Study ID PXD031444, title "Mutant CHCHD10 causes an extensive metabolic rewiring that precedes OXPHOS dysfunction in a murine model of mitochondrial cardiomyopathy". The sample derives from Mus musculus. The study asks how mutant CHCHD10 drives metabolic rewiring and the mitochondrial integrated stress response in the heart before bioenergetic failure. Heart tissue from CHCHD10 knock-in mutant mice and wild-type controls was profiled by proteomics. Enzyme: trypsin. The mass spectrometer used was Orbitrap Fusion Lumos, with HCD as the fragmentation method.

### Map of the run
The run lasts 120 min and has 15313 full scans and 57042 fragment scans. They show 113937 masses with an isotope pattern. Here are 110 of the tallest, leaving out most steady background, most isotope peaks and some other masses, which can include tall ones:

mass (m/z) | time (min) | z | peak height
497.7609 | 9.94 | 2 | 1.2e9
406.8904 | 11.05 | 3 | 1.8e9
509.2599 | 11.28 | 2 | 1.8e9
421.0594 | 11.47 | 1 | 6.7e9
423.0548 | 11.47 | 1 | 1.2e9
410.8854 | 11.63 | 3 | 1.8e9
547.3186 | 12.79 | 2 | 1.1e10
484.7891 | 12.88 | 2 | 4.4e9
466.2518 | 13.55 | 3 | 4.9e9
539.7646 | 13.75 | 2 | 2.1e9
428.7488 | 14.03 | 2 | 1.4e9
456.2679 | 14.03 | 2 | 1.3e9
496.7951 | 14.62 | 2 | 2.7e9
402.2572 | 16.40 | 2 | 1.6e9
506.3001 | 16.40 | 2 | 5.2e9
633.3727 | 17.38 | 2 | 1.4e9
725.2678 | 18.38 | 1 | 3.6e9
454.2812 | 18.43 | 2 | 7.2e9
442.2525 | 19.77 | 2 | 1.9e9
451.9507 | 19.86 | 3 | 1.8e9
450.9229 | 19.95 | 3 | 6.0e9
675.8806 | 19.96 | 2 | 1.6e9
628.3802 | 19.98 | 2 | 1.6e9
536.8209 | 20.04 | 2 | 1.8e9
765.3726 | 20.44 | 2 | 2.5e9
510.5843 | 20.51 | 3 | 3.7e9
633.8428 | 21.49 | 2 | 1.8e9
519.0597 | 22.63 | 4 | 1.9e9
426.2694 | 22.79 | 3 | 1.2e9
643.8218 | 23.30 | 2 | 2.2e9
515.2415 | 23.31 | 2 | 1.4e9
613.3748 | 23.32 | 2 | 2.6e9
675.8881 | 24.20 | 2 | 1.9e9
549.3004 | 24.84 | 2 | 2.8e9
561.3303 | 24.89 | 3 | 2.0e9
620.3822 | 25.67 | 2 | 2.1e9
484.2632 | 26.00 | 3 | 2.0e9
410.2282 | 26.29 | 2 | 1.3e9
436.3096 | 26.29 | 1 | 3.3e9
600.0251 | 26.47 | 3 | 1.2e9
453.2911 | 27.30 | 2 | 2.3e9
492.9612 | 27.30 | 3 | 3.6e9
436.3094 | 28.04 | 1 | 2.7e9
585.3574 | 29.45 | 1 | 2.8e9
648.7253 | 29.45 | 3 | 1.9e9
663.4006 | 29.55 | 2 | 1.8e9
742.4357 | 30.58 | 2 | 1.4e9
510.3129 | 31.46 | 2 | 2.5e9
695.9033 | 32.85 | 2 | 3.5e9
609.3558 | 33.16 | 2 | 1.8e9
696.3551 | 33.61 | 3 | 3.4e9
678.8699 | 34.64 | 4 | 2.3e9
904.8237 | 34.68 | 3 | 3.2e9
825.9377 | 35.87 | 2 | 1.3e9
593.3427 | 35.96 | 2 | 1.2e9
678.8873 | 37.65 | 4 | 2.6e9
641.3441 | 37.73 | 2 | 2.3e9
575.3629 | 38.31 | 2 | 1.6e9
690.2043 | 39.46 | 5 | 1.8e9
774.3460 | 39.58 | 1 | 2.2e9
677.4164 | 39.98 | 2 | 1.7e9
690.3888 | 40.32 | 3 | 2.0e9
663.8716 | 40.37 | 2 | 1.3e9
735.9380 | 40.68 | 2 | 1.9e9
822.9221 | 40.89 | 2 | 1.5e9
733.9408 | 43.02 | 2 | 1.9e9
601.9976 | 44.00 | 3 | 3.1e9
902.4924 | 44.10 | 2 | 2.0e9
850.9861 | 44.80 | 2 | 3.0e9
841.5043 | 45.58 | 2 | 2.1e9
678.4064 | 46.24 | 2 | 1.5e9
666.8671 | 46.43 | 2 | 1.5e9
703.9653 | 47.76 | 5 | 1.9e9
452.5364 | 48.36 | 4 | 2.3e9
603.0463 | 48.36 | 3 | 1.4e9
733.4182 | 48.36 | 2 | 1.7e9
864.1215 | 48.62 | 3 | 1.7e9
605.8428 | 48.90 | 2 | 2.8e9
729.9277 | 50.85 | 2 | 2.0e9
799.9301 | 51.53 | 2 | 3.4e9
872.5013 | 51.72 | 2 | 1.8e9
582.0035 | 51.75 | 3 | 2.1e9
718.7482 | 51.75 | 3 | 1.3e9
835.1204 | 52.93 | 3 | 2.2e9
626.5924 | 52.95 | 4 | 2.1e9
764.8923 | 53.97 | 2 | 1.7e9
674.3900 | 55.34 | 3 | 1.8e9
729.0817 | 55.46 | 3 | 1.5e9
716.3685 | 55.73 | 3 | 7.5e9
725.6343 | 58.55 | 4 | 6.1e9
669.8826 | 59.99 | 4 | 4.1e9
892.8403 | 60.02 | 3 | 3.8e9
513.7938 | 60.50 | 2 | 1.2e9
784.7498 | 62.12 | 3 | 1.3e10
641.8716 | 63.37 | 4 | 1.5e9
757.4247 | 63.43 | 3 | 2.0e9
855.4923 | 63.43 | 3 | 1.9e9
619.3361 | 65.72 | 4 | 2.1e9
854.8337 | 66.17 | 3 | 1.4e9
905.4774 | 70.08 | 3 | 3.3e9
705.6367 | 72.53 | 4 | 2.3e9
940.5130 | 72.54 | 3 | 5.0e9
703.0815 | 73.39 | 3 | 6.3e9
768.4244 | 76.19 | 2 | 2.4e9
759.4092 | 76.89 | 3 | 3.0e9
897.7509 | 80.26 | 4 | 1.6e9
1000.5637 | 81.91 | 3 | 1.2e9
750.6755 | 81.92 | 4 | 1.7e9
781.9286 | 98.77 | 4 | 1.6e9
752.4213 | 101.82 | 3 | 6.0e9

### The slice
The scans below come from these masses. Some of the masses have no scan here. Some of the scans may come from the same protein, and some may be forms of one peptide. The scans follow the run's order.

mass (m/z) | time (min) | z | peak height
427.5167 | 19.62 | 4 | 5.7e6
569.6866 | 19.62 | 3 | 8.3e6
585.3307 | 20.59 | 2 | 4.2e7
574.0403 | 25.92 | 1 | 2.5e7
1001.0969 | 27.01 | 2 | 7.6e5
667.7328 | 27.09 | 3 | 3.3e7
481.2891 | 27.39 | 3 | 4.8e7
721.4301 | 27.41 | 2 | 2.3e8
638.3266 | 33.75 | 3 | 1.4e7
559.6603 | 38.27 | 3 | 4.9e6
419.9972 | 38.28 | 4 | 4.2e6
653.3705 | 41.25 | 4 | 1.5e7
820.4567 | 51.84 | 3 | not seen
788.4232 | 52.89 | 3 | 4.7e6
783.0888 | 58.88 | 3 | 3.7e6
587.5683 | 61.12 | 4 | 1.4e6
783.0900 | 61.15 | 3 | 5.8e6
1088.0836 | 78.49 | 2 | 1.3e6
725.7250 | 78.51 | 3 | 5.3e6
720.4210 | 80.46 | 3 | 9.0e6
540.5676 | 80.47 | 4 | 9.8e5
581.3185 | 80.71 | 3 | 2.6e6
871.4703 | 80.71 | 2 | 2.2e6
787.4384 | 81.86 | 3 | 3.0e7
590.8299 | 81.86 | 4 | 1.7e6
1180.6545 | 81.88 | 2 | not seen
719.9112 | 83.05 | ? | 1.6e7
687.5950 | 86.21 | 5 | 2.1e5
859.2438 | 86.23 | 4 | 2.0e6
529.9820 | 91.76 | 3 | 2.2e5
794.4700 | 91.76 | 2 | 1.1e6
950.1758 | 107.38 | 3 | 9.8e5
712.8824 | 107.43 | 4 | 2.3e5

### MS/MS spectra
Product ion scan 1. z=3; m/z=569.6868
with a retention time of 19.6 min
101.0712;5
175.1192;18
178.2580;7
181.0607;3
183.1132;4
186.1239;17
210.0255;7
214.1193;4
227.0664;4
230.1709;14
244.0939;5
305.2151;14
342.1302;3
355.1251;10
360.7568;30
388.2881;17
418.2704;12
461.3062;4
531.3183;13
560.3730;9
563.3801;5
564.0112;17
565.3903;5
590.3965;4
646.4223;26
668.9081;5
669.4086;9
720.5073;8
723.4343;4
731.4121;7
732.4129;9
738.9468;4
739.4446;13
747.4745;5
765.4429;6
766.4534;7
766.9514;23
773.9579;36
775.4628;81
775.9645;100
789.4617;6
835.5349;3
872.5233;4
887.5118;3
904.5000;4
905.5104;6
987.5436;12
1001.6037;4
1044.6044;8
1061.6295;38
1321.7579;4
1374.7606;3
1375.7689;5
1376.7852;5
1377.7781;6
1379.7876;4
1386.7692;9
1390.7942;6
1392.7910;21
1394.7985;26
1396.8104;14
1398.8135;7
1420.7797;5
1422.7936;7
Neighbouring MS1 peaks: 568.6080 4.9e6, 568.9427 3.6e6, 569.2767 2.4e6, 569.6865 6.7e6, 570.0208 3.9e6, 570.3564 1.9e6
Match: NVK[TMTpro]PEDIK[TMTpro]R, 98%
Annotated peaks:
175.1192 y1
720.5073 y3
360.7568 y3^2
835.5349 y4
418.2704 y4^2
1061.6295 y6
531.3183 y6^2
747.4745 y7^2
214.1193 b2
646.4223 b3
872.5233 b5
987.5436 b6
590.3965 y2-17
1044.6044 y6-17
186.1239 a2
564.0112 p-17^3
342.1302 internal PED
887.5118 internal PEDIK[TMTpro]
305.2151 whole tag

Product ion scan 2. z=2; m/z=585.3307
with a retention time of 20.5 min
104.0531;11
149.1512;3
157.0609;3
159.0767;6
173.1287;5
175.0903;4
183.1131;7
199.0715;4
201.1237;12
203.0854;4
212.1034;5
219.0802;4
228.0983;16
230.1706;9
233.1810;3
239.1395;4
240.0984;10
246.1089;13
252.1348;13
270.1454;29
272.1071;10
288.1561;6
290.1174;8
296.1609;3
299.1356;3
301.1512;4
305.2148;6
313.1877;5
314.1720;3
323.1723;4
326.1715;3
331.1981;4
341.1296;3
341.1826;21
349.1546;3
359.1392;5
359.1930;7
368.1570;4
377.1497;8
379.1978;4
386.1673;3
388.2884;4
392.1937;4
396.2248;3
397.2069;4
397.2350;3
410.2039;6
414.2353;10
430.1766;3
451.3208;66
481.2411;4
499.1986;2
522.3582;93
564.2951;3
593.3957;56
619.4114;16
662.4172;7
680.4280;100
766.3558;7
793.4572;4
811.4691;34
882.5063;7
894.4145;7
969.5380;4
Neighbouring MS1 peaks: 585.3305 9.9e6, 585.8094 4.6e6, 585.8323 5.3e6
Match: LSSAMSAAK[TMTpro], 99%
Annotated peaks:
451.3208 y1
522.3582 y2
593.3957 y3
680.4280 y4
811.4691 y5
882.5063 y6
969.5380 y7
201.1237 b2
288.1561 b3
359.1930 b4
662.4172 y4-18
793.4572 y5-18
397.2350 y5-18^2
183.1131 b2-18
270.1454 b3-18
341.1826 b4-18
173.1287 a2
331.1981 a4
159.0767 internal SA
175.0903 internal AM-28
203.0854 internal AM
219.0802 internal MS
228.0983 internal SSA-18
246.1089 internal SSA
272.1071 internal SAM-18
290.1174 internal SAM
377.1497 internal SSAM
104.0531 Imm-M
305.2148 whole tag

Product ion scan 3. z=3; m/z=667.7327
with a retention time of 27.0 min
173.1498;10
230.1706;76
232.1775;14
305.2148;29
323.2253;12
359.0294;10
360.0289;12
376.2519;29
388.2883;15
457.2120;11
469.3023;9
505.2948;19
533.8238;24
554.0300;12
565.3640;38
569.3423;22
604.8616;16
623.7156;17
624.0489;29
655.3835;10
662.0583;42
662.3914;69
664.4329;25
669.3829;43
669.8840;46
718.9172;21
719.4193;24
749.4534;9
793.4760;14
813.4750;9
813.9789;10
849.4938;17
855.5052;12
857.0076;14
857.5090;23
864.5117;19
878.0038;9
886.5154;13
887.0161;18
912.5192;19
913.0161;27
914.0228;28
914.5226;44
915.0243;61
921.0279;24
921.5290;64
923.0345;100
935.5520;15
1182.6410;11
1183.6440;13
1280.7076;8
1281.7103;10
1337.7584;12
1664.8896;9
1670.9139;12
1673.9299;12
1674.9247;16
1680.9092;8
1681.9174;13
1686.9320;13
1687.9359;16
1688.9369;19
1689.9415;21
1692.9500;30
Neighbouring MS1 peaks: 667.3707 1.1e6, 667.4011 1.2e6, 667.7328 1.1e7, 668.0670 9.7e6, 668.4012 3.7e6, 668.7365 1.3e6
Match: [TMTpro]-AEK[TMTpro]EAAEVK[TMTpro]N, 99%
Annotated peaks:
565.3640 y2
664.4329 y3
793.4760 y4
864.5117 y5
935.5520 y6
813.4750 y9^2
376.2519 b1
505.2948 b2
469.3023 b3^2
533.8238 b4^2
569.3423 b5^2
604.8616 b6^2
1337.7584 b7
669.3829 b7^2
718.9172 b8^2
662.0583 p-17^3
305.2148 whole tag
662.3914 p-17^3 13C
669.8840 b7^2 13C
719.4193 b8^2 13C
813.9789 y9^2 13C

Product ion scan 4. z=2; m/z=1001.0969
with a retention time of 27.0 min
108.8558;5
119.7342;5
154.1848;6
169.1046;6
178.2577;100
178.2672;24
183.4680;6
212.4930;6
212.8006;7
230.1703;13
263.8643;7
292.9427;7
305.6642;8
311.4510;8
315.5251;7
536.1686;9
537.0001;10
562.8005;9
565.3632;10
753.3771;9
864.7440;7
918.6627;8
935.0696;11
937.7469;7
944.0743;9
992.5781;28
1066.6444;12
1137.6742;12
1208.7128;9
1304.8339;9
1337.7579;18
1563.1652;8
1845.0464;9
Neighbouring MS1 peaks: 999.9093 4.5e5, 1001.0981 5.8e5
Match: [TMTpro]-AEK[TMTpro]EAAEVK[TMTpro]N, 99%
Annotated peaks:
565.3632 y2
1066.6444 b4
1137.6742 b5
1208.7128 b6
1337.7579 b7
935.0696 b9^2
992.5781 p-17^2

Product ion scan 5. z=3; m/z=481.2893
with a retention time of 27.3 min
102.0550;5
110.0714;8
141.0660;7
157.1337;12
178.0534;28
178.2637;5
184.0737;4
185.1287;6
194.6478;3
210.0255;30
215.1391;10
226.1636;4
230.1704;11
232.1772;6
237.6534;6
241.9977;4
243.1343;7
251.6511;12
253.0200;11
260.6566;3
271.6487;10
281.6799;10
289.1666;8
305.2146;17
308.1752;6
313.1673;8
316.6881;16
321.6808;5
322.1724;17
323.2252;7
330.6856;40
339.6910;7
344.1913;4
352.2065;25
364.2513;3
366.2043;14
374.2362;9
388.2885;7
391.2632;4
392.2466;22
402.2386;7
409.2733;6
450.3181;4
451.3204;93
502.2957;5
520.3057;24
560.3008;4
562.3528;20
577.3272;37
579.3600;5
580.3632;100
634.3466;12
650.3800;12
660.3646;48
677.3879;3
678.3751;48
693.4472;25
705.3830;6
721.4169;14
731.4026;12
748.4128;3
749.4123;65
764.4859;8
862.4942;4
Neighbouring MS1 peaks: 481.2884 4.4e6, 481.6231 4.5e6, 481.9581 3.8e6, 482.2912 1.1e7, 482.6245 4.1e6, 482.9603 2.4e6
Match: [TMTpro]-SQGTALEK[TMTpro], 99%
Annotated peaks:
451.3204 y1
226.1636 y1^2
580.3632 y2
693.4472 y3
764.4859 y4
392.2466 b1
520.3057 b2
577.3272 b3
678.3751 b4
749.4123 b5
862.4942 b6
562.3528 y2-18
281.6799 y2-18^2
374.2362 y4-17^2
502.2957 b2-18
560.3008 b3-17
660.3646 b4-18
731.4026 b5-18
364.2513 a1
650.3800 a4
721.4169 a5
157.1337 internal AL-28
185.1287 internal AL
215.1391 internal LE-28
243.1343 internal LE
102.0550 Imm-E
305.2146 whole tag

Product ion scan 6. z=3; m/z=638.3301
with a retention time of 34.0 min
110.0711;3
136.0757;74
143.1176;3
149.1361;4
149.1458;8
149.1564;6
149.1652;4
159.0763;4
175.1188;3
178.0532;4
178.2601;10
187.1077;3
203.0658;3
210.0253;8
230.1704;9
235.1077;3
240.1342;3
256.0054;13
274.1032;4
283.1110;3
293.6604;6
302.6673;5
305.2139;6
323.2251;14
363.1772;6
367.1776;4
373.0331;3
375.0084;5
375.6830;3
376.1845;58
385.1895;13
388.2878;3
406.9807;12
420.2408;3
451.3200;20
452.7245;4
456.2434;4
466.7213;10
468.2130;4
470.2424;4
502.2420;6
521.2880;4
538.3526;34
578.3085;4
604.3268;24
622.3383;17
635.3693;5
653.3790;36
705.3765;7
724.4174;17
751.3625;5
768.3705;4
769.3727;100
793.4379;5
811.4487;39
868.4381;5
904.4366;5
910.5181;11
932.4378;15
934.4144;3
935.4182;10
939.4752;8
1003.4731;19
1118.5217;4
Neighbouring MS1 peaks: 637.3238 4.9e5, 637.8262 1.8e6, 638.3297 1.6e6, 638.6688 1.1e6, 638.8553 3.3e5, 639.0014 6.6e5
Match: [TMTpro]-DTTM[Oxidation]YAVSADSK[TMTpro], 90%
Annotated peaks:
451.3200 y1
538.3526 y2
653.3790 y3
724.4174 y4
811.4487 y5
910.5181 y6
420.2408 b1
521.2880 b2
622.3383 b3
769.3727 b4
932.4378 b5
1003.4731 b6
635.3693 y3-18
793.4379 y5-18
604.3268 b3-18
705.3765 b4-64
751.3625 b4-18
868.4381 b5-64
939.4752 b6-64
904.4366 a5
159.0763 internal SA
187.1077 internal VS
203.0658 internal DS
235.1077 internal YA
274.1032 internal SAD
136.0757 Imm-Y
305.2139 whole tag

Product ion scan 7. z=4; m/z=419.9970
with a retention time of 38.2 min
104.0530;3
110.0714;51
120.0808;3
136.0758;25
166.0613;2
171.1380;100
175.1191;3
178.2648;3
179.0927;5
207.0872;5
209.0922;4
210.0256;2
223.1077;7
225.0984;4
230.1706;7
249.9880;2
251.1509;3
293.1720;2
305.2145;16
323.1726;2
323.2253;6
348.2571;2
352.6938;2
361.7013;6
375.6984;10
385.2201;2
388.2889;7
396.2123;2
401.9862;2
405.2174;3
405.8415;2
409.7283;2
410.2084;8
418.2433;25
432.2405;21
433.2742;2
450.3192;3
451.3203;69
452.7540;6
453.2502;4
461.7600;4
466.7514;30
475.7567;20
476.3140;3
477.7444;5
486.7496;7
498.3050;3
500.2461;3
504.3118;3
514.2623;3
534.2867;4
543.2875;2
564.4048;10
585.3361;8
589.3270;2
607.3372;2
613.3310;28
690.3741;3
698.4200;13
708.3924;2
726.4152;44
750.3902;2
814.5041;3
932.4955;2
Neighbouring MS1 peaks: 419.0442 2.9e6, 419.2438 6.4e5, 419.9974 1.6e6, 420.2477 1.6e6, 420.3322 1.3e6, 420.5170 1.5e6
Match: IDREVLHSYLK[TMTpro], 99%
Annotated peaks:
451.3203 y1
564.4048 y2
814.5041 y4
385.2201 b3
514.2623 b4
613.3310 b5
726.4152 b6
432.2405 b7^2
475.7567 b8^2
932.4955 b8-18
466.7514 b8-18^2
585.3361 a5
698.4200 a6
207.0872 internal HS-18
225.0984 internal HS
251.1509 internal LH
498.3050 internal REVL
500.2461 internal DREV
110.0714 Imm-H
136.0758 Imm-Y
305.2145 whole tag

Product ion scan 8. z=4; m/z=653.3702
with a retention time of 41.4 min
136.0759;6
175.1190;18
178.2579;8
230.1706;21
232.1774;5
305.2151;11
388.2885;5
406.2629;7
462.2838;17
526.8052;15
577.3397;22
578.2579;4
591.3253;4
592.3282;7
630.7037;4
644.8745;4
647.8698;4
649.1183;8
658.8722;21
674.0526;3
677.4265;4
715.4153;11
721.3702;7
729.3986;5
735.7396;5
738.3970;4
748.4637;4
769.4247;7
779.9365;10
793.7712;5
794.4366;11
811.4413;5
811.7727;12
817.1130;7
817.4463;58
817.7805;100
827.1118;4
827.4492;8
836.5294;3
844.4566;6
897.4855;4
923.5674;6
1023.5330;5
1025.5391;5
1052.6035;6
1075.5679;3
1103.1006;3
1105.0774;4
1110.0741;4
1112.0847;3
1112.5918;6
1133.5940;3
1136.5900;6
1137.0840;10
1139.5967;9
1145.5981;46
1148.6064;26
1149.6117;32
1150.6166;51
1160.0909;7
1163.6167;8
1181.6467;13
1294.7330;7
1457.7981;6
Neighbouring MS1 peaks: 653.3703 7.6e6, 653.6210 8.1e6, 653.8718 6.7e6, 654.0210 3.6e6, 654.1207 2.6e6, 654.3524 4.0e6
Match: [TMTpro]-TGEEK[TMTpro]YIEESAASK[TMTpro]R, 99%
Annotated peaks:
175.1190 y1
836.5294 y5
923.5674 y6
462.2838 y6^2
1052.6035 y7
526.8052 y7^2
1181.6467 y8
591.3253 y8^2
1294.7330 y9
647.8698 y9^2
1457.7981 y10
729.3986 y10^2
630.7037 y11^3
1103.1006 y14^2
735.7396 y14^3
406.2629 b1
592.3282 b3
721.3702 b4
577.3397 b5^2
658.8722 b6^2
715.4153 b7^2
779.9365 b8^2
844.4566 b9^2
677.4265 y3-17
748.4637 y4-17
649.1183 p-17^4
136.0759 Imm-Y
305.2151 whole tag

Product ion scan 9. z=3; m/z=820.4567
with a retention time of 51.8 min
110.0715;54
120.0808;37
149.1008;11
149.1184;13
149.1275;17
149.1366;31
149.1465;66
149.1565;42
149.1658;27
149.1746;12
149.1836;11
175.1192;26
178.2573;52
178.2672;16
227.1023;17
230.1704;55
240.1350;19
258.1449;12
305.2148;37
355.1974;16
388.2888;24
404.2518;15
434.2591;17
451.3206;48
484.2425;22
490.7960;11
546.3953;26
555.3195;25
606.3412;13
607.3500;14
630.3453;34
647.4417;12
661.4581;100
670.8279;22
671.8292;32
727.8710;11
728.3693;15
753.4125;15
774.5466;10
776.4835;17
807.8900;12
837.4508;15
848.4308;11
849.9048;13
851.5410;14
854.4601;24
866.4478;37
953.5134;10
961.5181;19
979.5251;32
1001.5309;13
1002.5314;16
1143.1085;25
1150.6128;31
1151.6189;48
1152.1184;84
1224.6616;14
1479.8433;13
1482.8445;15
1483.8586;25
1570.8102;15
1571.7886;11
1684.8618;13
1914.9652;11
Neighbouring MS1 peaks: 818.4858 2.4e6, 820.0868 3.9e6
Match: K[TMTpro]LTELSMQDEELMK[TMTpro]R, 90%
Annotated peaks:
175.1192 y1
851.5410 y4
490.7960 y5^2
555.3195 y6^2
1224.6616 y7
1570.8102 y10
546.3953 b2
647.4417 b3
776.4835 b4
1143.1085 b14^2
305.2148 whole tag

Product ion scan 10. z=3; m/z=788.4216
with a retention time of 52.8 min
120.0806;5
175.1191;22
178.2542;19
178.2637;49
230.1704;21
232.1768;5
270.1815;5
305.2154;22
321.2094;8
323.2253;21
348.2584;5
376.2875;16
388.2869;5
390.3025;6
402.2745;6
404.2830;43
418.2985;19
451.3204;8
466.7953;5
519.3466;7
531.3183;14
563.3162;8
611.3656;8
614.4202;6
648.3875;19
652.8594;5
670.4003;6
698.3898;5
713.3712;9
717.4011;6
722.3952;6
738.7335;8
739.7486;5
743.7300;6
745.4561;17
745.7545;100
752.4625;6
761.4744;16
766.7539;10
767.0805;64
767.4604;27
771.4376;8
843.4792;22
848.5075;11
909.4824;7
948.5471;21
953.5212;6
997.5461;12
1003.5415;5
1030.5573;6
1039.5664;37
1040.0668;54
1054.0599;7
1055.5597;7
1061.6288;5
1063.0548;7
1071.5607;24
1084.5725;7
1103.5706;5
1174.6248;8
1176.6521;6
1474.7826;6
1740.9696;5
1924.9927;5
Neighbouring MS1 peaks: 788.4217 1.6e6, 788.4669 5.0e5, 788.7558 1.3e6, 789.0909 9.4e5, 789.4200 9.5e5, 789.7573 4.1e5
Match: [TMTpro]-LTELSM[Oxidation]QDEELM[Oxidation]K[TMTpro]R, 90%
Annotated peaks:
175.1191 y1
563.3162 y6^2
418.2985 b1
519.3466 b2
648.3875 b3
761.4744 b4
848.5075 b5
1061.6288 y6-64
531.3183 y6-64^2
1176.6521 y7-64
1174.6248 b8-64
390.3025 a1
305.2154 whole tag

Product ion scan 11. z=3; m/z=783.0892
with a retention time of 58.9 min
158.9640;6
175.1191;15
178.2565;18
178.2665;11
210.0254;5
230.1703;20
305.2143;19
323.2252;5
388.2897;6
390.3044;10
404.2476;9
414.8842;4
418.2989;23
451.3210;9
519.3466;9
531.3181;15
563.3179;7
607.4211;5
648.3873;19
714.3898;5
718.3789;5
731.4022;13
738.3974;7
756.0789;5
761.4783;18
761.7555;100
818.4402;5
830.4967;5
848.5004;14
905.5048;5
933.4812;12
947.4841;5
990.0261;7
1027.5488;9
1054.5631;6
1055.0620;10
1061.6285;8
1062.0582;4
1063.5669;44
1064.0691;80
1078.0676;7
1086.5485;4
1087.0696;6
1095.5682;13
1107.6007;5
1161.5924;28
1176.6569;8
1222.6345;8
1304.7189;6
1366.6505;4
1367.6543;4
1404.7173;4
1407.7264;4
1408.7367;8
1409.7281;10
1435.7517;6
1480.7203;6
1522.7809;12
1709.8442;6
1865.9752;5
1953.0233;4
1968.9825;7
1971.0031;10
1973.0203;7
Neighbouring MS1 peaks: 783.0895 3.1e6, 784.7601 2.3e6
Relative to scan 10, the neutral mass is about 16.00 Da lighter. Shared peaks include that scan's b1, b2, b3, b4, b5, y1 and y6^2.
Match: [TMTpro]-LTELSMQDEELM[Oxidation]K[TMTpro]R, 99%
Annotated peaks:
175.1191 y1
607.4211 y2
563.3179 y6^2
418.2989 b1
519.3466 b2
648.3873 b3
761.4783 b4
848.5004 b5
1107.6007 b7
1222.6345 b8
1480.7203 b10
1087.0696 b13^2
1061.6285 y6-64
531.3181 y6-64^2
1176.6569 y7-64
1304.7189 y8-64
1435.7517 y9-64
1522.7809 y10-64
830.4967 b5-18
1078.0676 b13-18^2
390.3044 a1
761.7555 p-64^3
305.2143 whole tag

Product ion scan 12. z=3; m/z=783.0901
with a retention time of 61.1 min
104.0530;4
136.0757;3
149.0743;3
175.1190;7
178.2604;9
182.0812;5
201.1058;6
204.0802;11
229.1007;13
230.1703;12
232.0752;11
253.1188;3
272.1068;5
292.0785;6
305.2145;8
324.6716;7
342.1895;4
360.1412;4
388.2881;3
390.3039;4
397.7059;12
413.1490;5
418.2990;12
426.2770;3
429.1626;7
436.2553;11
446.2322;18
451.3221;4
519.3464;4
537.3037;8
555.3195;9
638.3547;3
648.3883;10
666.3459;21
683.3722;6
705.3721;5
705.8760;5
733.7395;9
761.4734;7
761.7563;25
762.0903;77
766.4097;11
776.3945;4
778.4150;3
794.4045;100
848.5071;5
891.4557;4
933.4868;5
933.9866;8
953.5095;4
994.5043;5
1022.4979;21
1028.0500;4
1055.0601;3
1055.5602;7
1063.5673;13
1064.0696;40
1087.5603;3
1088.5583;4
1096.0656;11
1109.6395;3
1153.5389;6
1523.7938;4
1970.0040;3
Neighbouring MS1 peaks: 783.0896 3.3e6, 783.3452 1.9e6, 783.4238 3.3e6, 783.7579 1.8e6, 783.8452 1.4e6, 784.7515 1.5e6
Same precursor as scan 11, but 2 min later. A modification may sit on another residue here, which would move the fragments between the two sites. The peaks in common include that scan's b1, b2, b3, b4, b5 and y1.
Match: [TMTpro]-LTELSM[Oxidation]QDEELMK[TMTpro]R, 90%
Annotated peaks:
175.1190 y1
426.2770 y4^2
1109.6395 y6
555.3195 y6^2
418.2990 b1
519.3464 b2
648.3883 b3
761.4734 b4
848.5071 b5
390.3039 a1
761.7563 p-64^3
104.0530 Imm-M
305.2145 whole tag

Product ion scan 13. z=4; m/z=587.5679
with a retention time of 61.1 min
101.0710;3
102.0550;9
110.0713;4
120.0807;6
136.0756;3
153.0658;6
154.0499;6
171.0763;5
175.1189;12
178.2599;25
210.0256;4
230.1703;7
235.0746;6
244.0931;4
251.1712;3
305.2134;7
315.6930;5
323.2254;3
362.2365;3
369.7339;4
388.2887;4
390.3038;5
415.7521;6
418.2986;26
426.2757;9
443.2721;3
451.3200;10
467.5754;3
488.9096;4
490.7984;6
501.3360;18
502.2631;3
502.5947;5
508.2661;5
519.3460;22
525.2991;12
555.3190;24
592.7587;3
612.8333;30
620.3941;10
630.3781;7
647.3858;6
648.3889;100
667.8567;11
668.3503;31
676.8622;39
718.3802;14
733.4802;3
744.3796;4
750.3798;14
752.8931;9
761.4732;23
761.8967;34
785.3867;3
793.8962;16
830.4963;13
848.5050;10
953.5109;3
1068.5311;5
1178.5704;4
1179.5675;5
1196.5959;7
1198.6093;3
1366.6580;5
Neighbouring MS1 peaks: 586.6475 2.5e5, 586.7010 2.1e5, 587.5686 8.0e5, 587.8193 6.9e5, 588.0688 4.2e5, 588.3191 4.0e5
The same neutral mass as scan 11, in a different charge state, but 2 min later. A modification may sit on another residue here, which would move the fragments between the two sites. The peaks in common include scan 11's b1, b2, b3, b4, b5 and y1.
Match: [TMTpro]-LTELSM[Oxidation]QDEELMK[TMTpro]R, 99%
Annotated peaks:
175.1189 y1
369.7339 y3^2
426.2757 y4^2
490.7984 y5^2
555.3190 y6^2
612.8333 y7^2
676.8622 y8^2
750.3798 y9^2
793.8962 y10^2
418.2986 b1
519.3460 b2
648.3889 b3
761.4732 b4
848.5050 b5
667.8567 y8-18^2
668.3503 y8-17^2
718.3802 y9-64^2
761.8967 y10-64^2
785.3867 y10-17^2
501.3360 b2-18
630.3781 b3-18
830.4963 b5-18
390.3038 a1
620.3941 a3
733.4802 a4
235.0746 internal SM[Oxidation]
244.0931 internal QD
101.0710 Imm-Q
102.0550 Imm-E
305.2134 whole tag

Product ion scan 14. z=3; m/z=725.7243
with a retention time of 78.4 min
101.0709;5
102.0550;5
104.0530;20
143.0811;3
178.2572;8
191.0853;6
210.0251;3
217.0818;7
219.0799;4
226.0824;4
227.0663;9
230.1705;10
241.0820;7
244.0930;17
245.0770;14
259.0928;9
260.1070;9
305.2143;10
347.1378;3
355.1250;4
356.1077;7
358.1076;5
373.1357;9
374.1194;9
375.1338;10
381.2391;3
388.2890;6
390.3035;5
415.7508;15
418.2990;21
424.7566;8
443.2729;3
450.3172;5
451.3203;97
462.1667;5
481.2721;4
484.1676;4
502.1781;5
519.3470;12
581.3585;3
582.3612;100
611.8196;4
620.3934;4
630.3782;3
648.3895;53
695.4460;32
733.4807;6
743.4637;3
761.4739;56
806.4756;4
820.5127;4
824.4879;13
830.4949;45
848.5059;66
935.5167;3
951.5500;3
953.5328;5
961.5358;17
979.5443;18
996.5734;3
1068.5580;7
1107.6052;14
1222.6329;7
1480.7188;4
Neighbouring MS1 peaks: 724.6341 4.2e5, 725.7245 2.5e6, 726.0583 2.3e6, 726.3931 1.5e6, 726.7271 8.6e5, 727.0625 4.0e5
Compared with scan 13, the neutral mass is about 172.09 Da lighter. The peaks in common include that scan's b1, b2, b3, b4 and b5.
Match: [TMTpro]-LTELSMQDEELMK[TMTpro], 99%
Annotated peaks:
451.3203 y1
582.3612 y2
695.4460 y3
824.4879 y4
953.5328 y5
1068.5580 y6
418.2990 b1
519.3470 b2
648.3895 b3
761.4739 b4
848.5059 b5
979.5443 b6
1107.6052 b7
1222.6329 b8
1480.7188 b10
806.4756 y4-18
935.5167 y5-18
630.3782 b3-18
743.4637 b4-18
830.4949 b5-18
961.5358 b6-18
390.3035 a1
620.3934 a3
733.4807 a4
820.5127 a5
951.5500 a6
191.0853 internal SM-28
217.0818 internal DE-28
219.0799 internal SM
227.0663 internal DE-18
241.0820 internal EE-18
244.0930 internal QD
245.0770 internal DE
259.0928 internal EE
260.1070 internal MQ
347.1378 internal SMQ
355.1250 internal QDE-18
356.1077 internal DEE-18
373.1357 internal QDE
374.1194 internal DEE
375.1338 internal MQD
462.1667 internal SMQD
502.1781 internal QDEE
101.0709 Imm-Q
102.0550 Imm-E
104.0530 Imm-M
305.2143 whole tag

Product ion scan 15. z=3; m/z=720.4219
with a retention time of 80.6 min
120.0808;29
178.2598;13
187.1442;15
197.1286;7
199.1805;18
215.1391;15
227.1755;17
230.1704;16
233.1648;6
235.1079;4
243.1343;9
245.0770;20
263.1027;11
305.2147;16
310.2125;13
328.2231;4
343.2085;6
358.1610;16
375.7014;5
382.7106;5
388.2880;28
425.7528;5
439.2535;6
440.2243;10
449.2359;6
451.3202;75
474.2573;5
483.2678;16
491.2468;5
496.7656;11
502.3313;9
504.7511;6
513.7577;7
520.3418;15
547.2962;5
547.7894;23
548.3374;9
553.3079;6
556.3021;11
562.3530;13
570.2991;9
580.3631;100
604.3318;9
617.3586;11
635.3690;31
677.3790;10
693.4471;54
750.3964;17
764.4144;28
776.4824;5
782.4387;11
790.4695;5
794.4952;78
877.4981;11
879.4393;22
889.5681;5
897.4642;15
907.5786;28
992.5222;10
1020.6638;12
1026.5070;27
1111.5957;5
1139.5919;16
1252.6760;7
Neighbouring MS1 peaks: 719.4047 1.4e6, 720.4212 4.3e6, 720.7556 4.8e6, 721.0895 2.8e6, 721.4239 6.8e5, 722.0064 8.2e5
Match: FDSK[TMTpro]DEILLTLEK[TMTpro], 99%
Annotated peaks:
451.3202 y1
580.3631 y2
693.4471 y3
794.4952 y4
907.5786 y5
1020.6638 y6
263.1027 b2
782.4387 b4
897.4642 b5
449.2359 b5^2
1026.5070 b6
513.7577 b6^2
1139.5919 b7
570.2991 b7^2
1252.6760 b8
562.3530 y2-18
776.4824 y4-18
889.5681 y5-18
504.7511 b6-18^2
235.1079 a2
1111.5957 a7
187.1442 internal LT-28
197.1286 internal LT-18
199.1805 internal IL-28
215.1391 internal LT
227.1755 internal IL
243.1343 internal EI
245.0770 internal DE
310.2125 internal LLT-18
328.2231 internal LLT
358.1610 internal DEI
502.3313 internal SK[TMTpro]-18
520.3418 internal SK[TMTpro]
548.3374 internal K[TMTpro]D
617.3586 internal DSK[TMTpro]-18
635.3690 internal DSK[TMTpro]
677.3790 internal K[TMTpro]DE
750.3964 internal DSK[TMTpro]D
764.4144 internal SK[TMTpro]DE
120.0808 Imm-F
305.2147 whole tag

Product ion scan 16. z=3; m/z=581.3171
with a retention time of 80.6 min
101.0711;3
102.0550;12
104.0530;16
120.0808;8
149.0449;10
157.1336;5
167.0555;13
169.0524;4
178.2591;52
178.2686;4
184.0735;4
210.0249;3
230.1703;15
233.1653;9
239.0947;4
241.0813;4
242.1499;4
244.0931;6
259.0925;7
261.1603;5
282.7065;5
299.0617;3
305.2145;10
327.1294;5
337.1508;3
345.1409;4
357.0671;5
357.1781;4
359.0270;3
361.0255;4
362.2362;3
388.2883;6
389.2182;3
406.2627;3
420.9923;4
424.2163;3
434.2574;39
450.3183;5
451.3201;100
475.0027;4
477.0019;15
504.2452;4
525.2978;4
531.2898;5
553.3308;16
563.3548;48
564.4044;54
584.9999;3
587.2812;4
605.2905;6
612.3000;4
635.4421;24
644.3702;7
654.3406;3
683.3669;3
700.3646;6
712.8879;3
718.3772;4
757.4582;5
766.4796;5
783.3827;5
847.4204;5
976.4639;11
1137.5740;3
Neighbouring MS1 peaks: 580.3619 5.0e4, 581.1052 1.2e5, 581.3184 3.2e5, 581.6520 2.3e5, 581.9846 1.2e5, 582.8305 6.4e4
Match: FLQDTIEEMALK[TMTpro], 99%
Annotated peaks:
451.3201 y1
564.4044 y2
282.7065 y2^2
635.4421 y3
766.4796 y4
261.1603 b2
389.2182 b3
504.2452 b4
605.2905 b5
718.3772 b6
847.4204 b7
976.4639 b8
587.2812 b5-18
700.3646 b6-18
233.1653 a2
241.0813 internal EE-18
242.1499 internal LQ
244.0931 internal QD
259.0925 internal EE
327.1294 internal QDT-18
345.1409 internal QDT
357.1781 internal LQD
101.0711 Imm-Q
102.0550 Imm-E
104.0530 Imm-M
120.0808 Imm-F
305.2145 whole tag

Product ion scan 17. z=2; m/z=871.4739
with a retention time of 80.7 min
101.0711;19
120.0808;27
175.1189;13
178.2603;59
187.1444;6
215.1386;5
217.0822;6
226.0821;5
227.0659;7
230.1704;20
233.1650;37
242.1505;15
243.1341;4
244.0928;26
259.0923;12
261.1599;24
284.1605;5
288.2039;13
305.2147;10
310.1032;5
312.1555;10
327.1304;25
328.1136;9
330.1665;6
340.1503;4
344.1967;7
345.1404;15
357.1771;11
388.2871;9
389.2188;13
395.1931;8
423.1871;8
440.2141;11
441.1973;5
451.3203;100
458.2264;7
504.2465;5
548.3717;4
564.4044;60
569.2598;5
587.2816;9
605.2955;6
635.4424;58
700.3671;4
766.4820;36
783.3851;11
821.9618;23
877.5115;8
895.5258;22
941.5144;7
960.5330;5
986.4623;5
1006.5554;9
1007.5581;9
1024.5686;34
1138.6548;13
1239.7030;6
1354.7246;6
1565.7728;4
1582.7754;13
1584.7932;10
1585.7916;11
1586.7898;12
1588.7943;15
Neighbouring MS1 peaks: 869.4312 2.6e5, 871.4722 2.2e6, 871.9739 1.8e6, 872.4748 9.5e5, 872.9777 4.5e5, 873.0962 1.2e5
Same neutral mass as scan 16, in a different charge state and at about the same time. Recurring here: that scan's b2, b3, b4, b5, y1, y2, y3 and y4.
Match: FLQDTIEEMALK[TMTpro], 99%
Annotated peaks:
451.3203 y1
564.4044 y2
635.4424 y3
766.4820 y4
895.5258 y5
1024.5686 y6
261.1599 b2
389.2188 b3
504.2465 b4
605.2955 b5
877.5115 y5-18
1006.5554 y6-18
587.2816 b5-18
700.3671 b6-18
233.1650 a2
187.1444 internal TI-28
215.1386 internal TI
217.0822 internal DT
242.1505 internal LQ
243.1341 internal IE
244.0928 internal QD
259.0923 internal EE
312.1555 internal DTI-18
327.1304 internal QDT-18
330.1665 internal DTI
345.1404 internal QDT
357.1771 internal LQD
458.2264 internal LQDT
101.0711 Imm-Q
120.0808 Imm-F
305.2147 whole tag
1007.5581 y6-18 13C

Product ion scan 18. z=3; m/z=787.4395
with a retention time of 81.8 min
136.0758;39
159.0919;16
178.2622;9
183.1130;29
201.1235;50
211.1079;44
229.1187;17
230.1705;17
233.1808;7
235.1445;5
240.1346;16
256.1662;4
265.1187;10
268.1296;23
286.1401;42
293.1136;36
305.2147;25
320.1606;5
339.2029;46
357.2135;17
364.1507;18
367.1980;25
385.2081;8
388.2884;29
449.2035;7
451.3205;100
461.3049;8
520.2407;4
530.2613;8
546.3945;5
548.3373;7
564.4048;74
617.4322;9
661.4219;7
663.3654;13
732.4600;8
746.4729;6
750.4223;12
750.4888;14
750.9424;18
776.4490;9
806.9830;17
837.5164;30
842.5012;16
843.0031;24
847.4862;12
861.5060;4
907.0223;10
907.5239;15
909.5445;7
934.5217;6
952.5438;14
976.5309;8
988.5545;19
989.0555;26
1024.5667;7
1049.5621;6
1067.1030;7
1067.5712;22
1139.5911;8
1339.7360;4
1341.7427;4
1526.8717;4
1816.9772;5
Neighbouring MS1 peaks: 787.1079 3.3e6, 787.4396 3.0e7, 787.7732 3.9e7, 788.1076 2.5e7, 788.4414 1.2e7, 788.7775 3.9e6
Match: EVGVYEALK[TMTpro]DDSWLK[TMTpro], 99%
Annotated peaks:
451.3205 y1
564.4048 y2
750.4888 y3
837.5164 y4
952.5438 y5
1067.5712 y6
806.9830 y8^2
842.5012 y9^2
907.0223 y10^2
988.5545 y11^2
229.1187 b2
286.1401 b3
385.2081 b4
546.3945 y2-18
1049.5621 y6-18
211.1079 b2-18
268.1296 b3-18
367.1980 b4-18
530.2613 b5-18
201.1235 a2
357.2135 a4
256.1662 internal VGV
265.1187 internal YE-28
293.1136 internal YE
320.1606 internal GVY
364.1507 internal YEA
449.2035 internal GVYE
548.3373 internal K[TMTpro]D
617.4322 internal ALK[TMTpro]
661.4219 internal LK[TMTpro]D
663.3654 internal K[TMTpro]DD
732.4600 internal ALK[TMTpro]D
746.4729 internal EALK[TMTpro]
776.4490 internal LK[TMTpro]DD
136.0758 Imm-Y
159.0919 Imm-W
305.2147 whole tag
843.0031 y9^2 13C
907.5239 y10^2 13C
989.0555 y11^2 13C

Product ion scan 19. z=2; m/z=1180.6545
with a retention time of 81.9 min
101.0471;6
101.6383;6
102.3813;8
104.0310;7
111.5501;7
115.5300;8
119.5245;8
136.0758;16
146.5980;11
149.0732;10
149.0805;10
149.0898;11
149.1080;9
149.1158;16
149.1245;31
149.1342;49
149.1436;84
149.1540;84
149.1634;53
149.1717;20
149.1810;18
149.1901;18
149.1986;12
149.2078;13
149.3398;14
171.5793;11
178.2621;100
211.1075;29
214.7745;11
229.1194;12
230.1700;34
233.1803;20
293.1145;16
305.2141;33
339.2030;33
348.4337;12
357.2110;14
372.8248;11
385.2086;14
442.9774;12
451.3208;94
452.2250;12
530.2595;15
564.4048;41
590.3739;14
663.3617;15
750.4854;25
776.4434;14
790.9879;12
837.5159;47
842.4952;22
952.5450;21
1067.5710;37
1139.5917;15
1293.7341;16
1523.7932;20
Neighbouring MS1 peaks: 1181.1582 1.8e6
Same neutral mass as scan 18, in a different charge state and at about the same time. Shared peaks include that scan's b4, y1, y2, y3, y4, y5, y6 and y9^2.
Match: EVGVYEALK[TMTpro]DDSWLK[TMTpro], 99%
Annotated peaks:
451.3208 y1
564.4048 y2
750.4854 y3
837.5159 y4
952.5450 y5
1067.5710 y6
842.4952 y9^2
229.1194 b2
385.2086 b4
1293.7341 b9
1523.7932 b11
211.1075 b2-18
530.2595 b5-18
357.2110 a4
663.3617 internal K[TMTpro]DD
776.4434 internal LK[TMTpro]DD
136.0758 Imm-Y
305.2141 whole tag

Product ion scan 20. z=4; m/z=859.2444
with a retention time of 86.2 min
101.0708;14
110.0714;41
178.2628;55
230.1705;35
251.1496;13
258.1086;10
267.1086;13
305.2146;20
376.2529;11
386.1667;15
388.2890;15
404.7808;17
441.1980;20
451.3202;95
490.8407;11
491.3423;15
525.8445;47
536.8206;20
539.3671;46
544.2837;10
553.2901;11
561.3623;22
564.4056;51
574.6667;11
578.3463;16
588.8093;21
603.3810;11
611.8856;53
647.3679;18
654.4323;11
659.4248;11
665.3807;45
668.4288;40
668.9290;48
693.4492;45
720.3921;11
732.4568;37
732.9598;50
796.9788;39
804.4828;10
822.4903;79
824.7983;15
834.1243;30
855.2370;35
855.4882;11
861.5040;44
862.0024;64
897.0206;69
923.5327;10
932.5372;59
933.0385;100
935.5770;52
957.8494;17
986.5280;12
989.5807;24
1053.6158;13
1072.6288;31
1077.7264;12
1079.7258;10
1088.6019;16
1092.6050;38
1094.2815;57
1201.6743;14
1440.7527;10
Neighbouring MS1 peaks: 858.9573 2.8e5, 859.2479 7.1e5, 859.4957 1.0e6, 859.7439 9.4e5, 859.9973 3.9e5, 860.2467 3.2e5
Match: [TMTpro]-AK[TMTpro]LEATLQEEAAIQQEHLEELK[TMTpro], 99%
Annotated peaks:
451.3202 y1
564.4056 y2
693.4492 y3
822.4903 y4
935.5770 y5
1072.6288 y6
536.8206 y6^2
1201.6743 y7
376.2529 b1
404.7808 b2^2
525.8445 b4^2
561.3623 b5^2
611.8856 b6^2
668.4288 b7^2
732.4568 b8^2
796.9788 b9^2
861.5040 b10^2
897.0206 b11^2
932.5372 b12^2
804.4828 y4-18
720.3921 y9-18^2
659.4248 b7-18^2
923.5327 b12-18^2
251.1496 internal HL
258.1086 internal QE
267.1086 internal EH
386.1667 internal QQE
101.0708 Imm-Q
110.0714 Imm-H
305.2146 whole tag
668.9290 b7^2 13C
732.9598 b8^2 13C
862.0024 b10^2 13C
933.0385 b12^2 13C

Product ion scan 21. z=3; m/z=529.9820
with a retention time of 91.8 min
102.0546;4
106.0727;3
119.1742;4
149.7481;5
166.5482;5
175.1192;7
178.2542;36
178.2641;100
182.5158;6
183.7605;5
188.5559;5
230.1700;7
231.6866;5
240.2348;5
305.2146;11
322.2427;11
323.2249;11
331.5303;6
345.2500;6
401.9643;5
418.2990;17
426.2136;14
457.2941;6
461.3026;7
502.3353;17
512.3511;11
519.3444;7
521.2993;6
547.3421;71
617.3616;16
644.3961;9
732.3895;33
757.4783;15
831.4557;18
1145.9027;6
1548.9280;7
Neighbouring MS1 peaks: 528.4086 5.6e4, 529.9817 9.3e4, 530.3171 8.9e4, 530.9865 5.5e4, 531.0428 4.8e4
Match: [TMTpro]-LEPLVDDLTLR, 99%
Annotated peaks:
175.1192 y1
502.3353 y4
617.3616 y5
732.3895 y6
831.4557 y7
521.2993 y9^2
418.2990 b1
547.3421 b2
644.3961 b3
757.4783 b4
519.3444 a2
102.0546 Imm-E
305.2146 whole tag

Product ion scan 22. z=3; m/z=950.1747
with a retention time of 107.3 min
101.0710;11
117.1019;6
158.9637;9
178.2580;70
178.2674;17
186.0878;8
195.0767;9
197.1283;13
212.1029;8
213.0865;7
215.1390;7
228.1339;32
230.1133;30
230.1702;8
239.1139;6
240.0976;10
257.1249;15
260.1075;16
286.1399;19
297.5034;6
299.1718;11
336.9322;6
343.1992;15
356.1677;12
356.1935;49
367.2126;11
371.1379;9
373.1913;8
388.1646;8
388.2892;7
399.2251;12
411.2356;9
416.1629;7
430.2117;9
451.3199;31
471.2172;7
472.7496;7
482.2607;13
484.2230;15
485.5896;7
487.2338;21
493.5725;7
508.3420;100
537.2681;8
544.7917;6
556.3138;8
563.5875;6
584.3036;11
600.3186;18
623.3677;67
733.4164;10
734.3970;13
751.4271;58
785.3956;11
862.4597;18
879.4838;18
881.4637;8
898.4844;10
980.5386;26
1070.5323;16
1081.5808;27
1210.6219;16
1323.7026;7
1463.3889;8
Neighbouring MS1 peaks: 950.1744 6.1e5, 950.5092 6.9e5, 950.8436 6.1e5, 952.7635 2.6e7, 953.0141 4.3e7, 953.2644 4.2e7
Match: VQQMIGQIDGLITQLETTQQDGK[TMTpro], 99%
Annotated peaks:
451.3199 y1
508.3420 y2
623.3677 y3
751.4271 y4
879.4838 y5
980.5386 y6
1081.5808 y7
1210.6219 y8
1323.7026 y9
228.1339 b2
356.1935 b3
487.2338 b4
600.3186 b5
785.3956 b7
898.4844 b8
1070.5323 b10
733.4164 y4-18
734.3970 y4-17
367.2126 y4-18^2
862.4597 y5-17
482.2607 y6-17^2
881.4637 b8-17
186.0878 internal GQ
197.1283 internal IT-18
212.1029 internal TQ-18
215.1390 internal IT
230.1133 internal TQ
257.1249 internal QQ
260.1075 internal QM
286.1399 internal IDG
299.1718 internal IGQ
343.1992 internal ITQ
373.1913 internal QMI
388.1646 internal QQM
399.2251 internal IDGL
430.2117 internal QMIG
101.0710 Imm-Q

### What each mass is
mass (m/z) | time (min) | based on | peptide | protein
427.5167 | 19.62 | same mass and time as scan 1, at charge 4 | NVK[TMTpro]PEDIK[TMTpro]R | Pmpca
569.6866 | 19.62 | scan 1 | NVK[TMTpro]PEDIK[TMTpro]R | Pmpca
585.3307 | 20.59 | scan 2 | LSSAMSAAK[TMTpro] | Mdh1
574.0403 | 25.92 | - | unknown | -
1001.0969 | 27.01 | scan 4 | [TMTpro]-AEK[TMTpro]EAAEVK[TMTpro]N | Letm1
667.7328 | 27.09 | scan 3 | [TMTpro]-AEK[TMTpro]EAAEVK[TMTpro]N | Letm1
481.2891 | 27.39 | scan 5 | [TMTpro]-SQGTALEK[TMTpro] | Mdh1
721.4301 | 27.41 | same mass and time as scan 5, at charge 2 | [TMTpro]-SQGTALEK[TMTpro] | Mdh1
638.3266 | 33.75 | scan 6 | [TMTpro]-DTTM[Oxidation]YAVSADSK[TMTpro] | Pmpca
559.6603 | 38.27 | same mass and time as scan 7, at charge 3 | IDREVLHSYLK[TMTpro] | Pmpca
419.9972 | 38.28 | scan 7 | IDREVLHSYLK[TMTpro] | Pmpca
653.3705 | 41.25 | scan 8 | [TMTpro]-TGEEK[TMTpro]YIEESAASK[TMTpro]R | Letm1
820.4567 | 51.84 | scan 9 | K[TMTpro]LTELSMQDEELMK[TMTpro]R | Timm10
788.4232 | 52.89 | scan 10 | [TMTpro]-LTELSM[Oxidation]QDEELM[Oxidation]K[TMTpro]R | Timm10
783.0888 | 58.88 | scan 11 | [TMTpro]-LTELSMQDEELM[Oxidation]K[TMTpro]R | Timm10
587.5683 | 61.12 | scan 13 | [TMTpro]-LTELSM[Oxidation]QDEELMK[TMTpro]R | Timm10
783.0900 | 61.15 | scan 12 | [TMTpro]-LTELSM[Oxidation]QDEELMK[TMTpro]R | Timm10
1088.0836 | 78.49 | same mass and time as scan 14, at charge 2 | [TMTpro]-LTELSMQDEELMK[TMTpro] | Timm10
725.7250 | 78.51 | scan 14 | [TMTpro]-LTELSMQDEELMK[TMTpro] | Timm10
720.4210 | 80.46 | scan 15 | FDSK[TMTpro]DEILLTLEK[TMTpro] | Pmpca
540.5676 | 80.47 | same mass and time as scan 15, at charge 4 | FDSK[TMTpro]DEILLTLEK[TMTpro] | Pmpca
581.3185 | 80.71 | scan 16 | FLQDTIEEMALK[TMTpro] | Letm1
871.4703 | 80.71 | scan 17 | FLQDTIEEMALK[TMTpro] | Letm1
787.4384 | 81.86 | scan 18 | EVGVYEALK[TMTpro]DDSWLK[TMTpro] | Mdh1
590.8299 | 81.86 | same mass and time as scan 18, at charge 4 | EVGVYEALK[TMTpro]DDSWLK[TMTpro] | Mdh1
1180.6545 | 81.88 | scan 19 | EVGVYEALK[TMTpro]DDSWLK[TMTpro] | Mdh1
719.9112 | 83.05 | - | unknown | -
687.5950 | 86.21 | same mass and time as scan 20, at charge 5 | [TMTpro]-AK[TMTpro]LEATLQEEAAIQQEHLEELK[TMTpro] | Letm1
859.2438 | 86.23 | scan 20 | [TMTpro]-AK[TMTpro]LEATLQEEAAIQQEHLEELK[TMTpro] | Letm1
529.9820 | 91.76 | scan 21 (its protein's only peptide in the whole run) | [TMTpro]-LEPLVDDLTLR | Ikbip (rests on one peptide)
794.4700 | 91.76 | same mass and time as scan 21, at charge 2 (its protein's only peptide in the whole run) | [TMTpro]-LEPLVDDLTLR | Ikbip (rests on one peptide)
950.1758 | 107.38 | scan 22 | VQQMIGQIDGLITQLETTQQDGK[TMTpro] | Letm1
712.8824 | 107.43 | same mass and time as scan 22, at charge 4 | VQQMIGQIDGLITQLETTQQDGK[TMTpro] | Letm1

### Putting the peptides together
- Scans 1, 6, 7 and 15: 4 peptides of Mitochondrial-processing peptidase subunit alpha (Pmpca, Q9DC61). These scans cover residues 122-134, 146-157, 232-242 and 470-478 of its 524 residues.
- Scans 2, 5, 18 and 19: 3 peptides of Malate dehydrogenase, cytoplasmic (Mdh1, P14152). These scans cover residues 111-118, 206-220 and 240-248 of its 334 residues.
- Scans 3, 4, 8, 16, 17, 20 and 22: 5 peptides of Mitochondrial proton/calcium exchanger protein (Letm1, Q9Z2I0). These scans cover residues 262-273, 463-484, 592-606, 611-633 and 729-738 of its 738 residues.
- Scans 9, 10, 11, 12, 13 and 14: 3 peptides of Mitochondrial import inner membrane translocase subunit Tim10 (Timm10, P62073). These scans cover residues 68-82 of its 90 residues.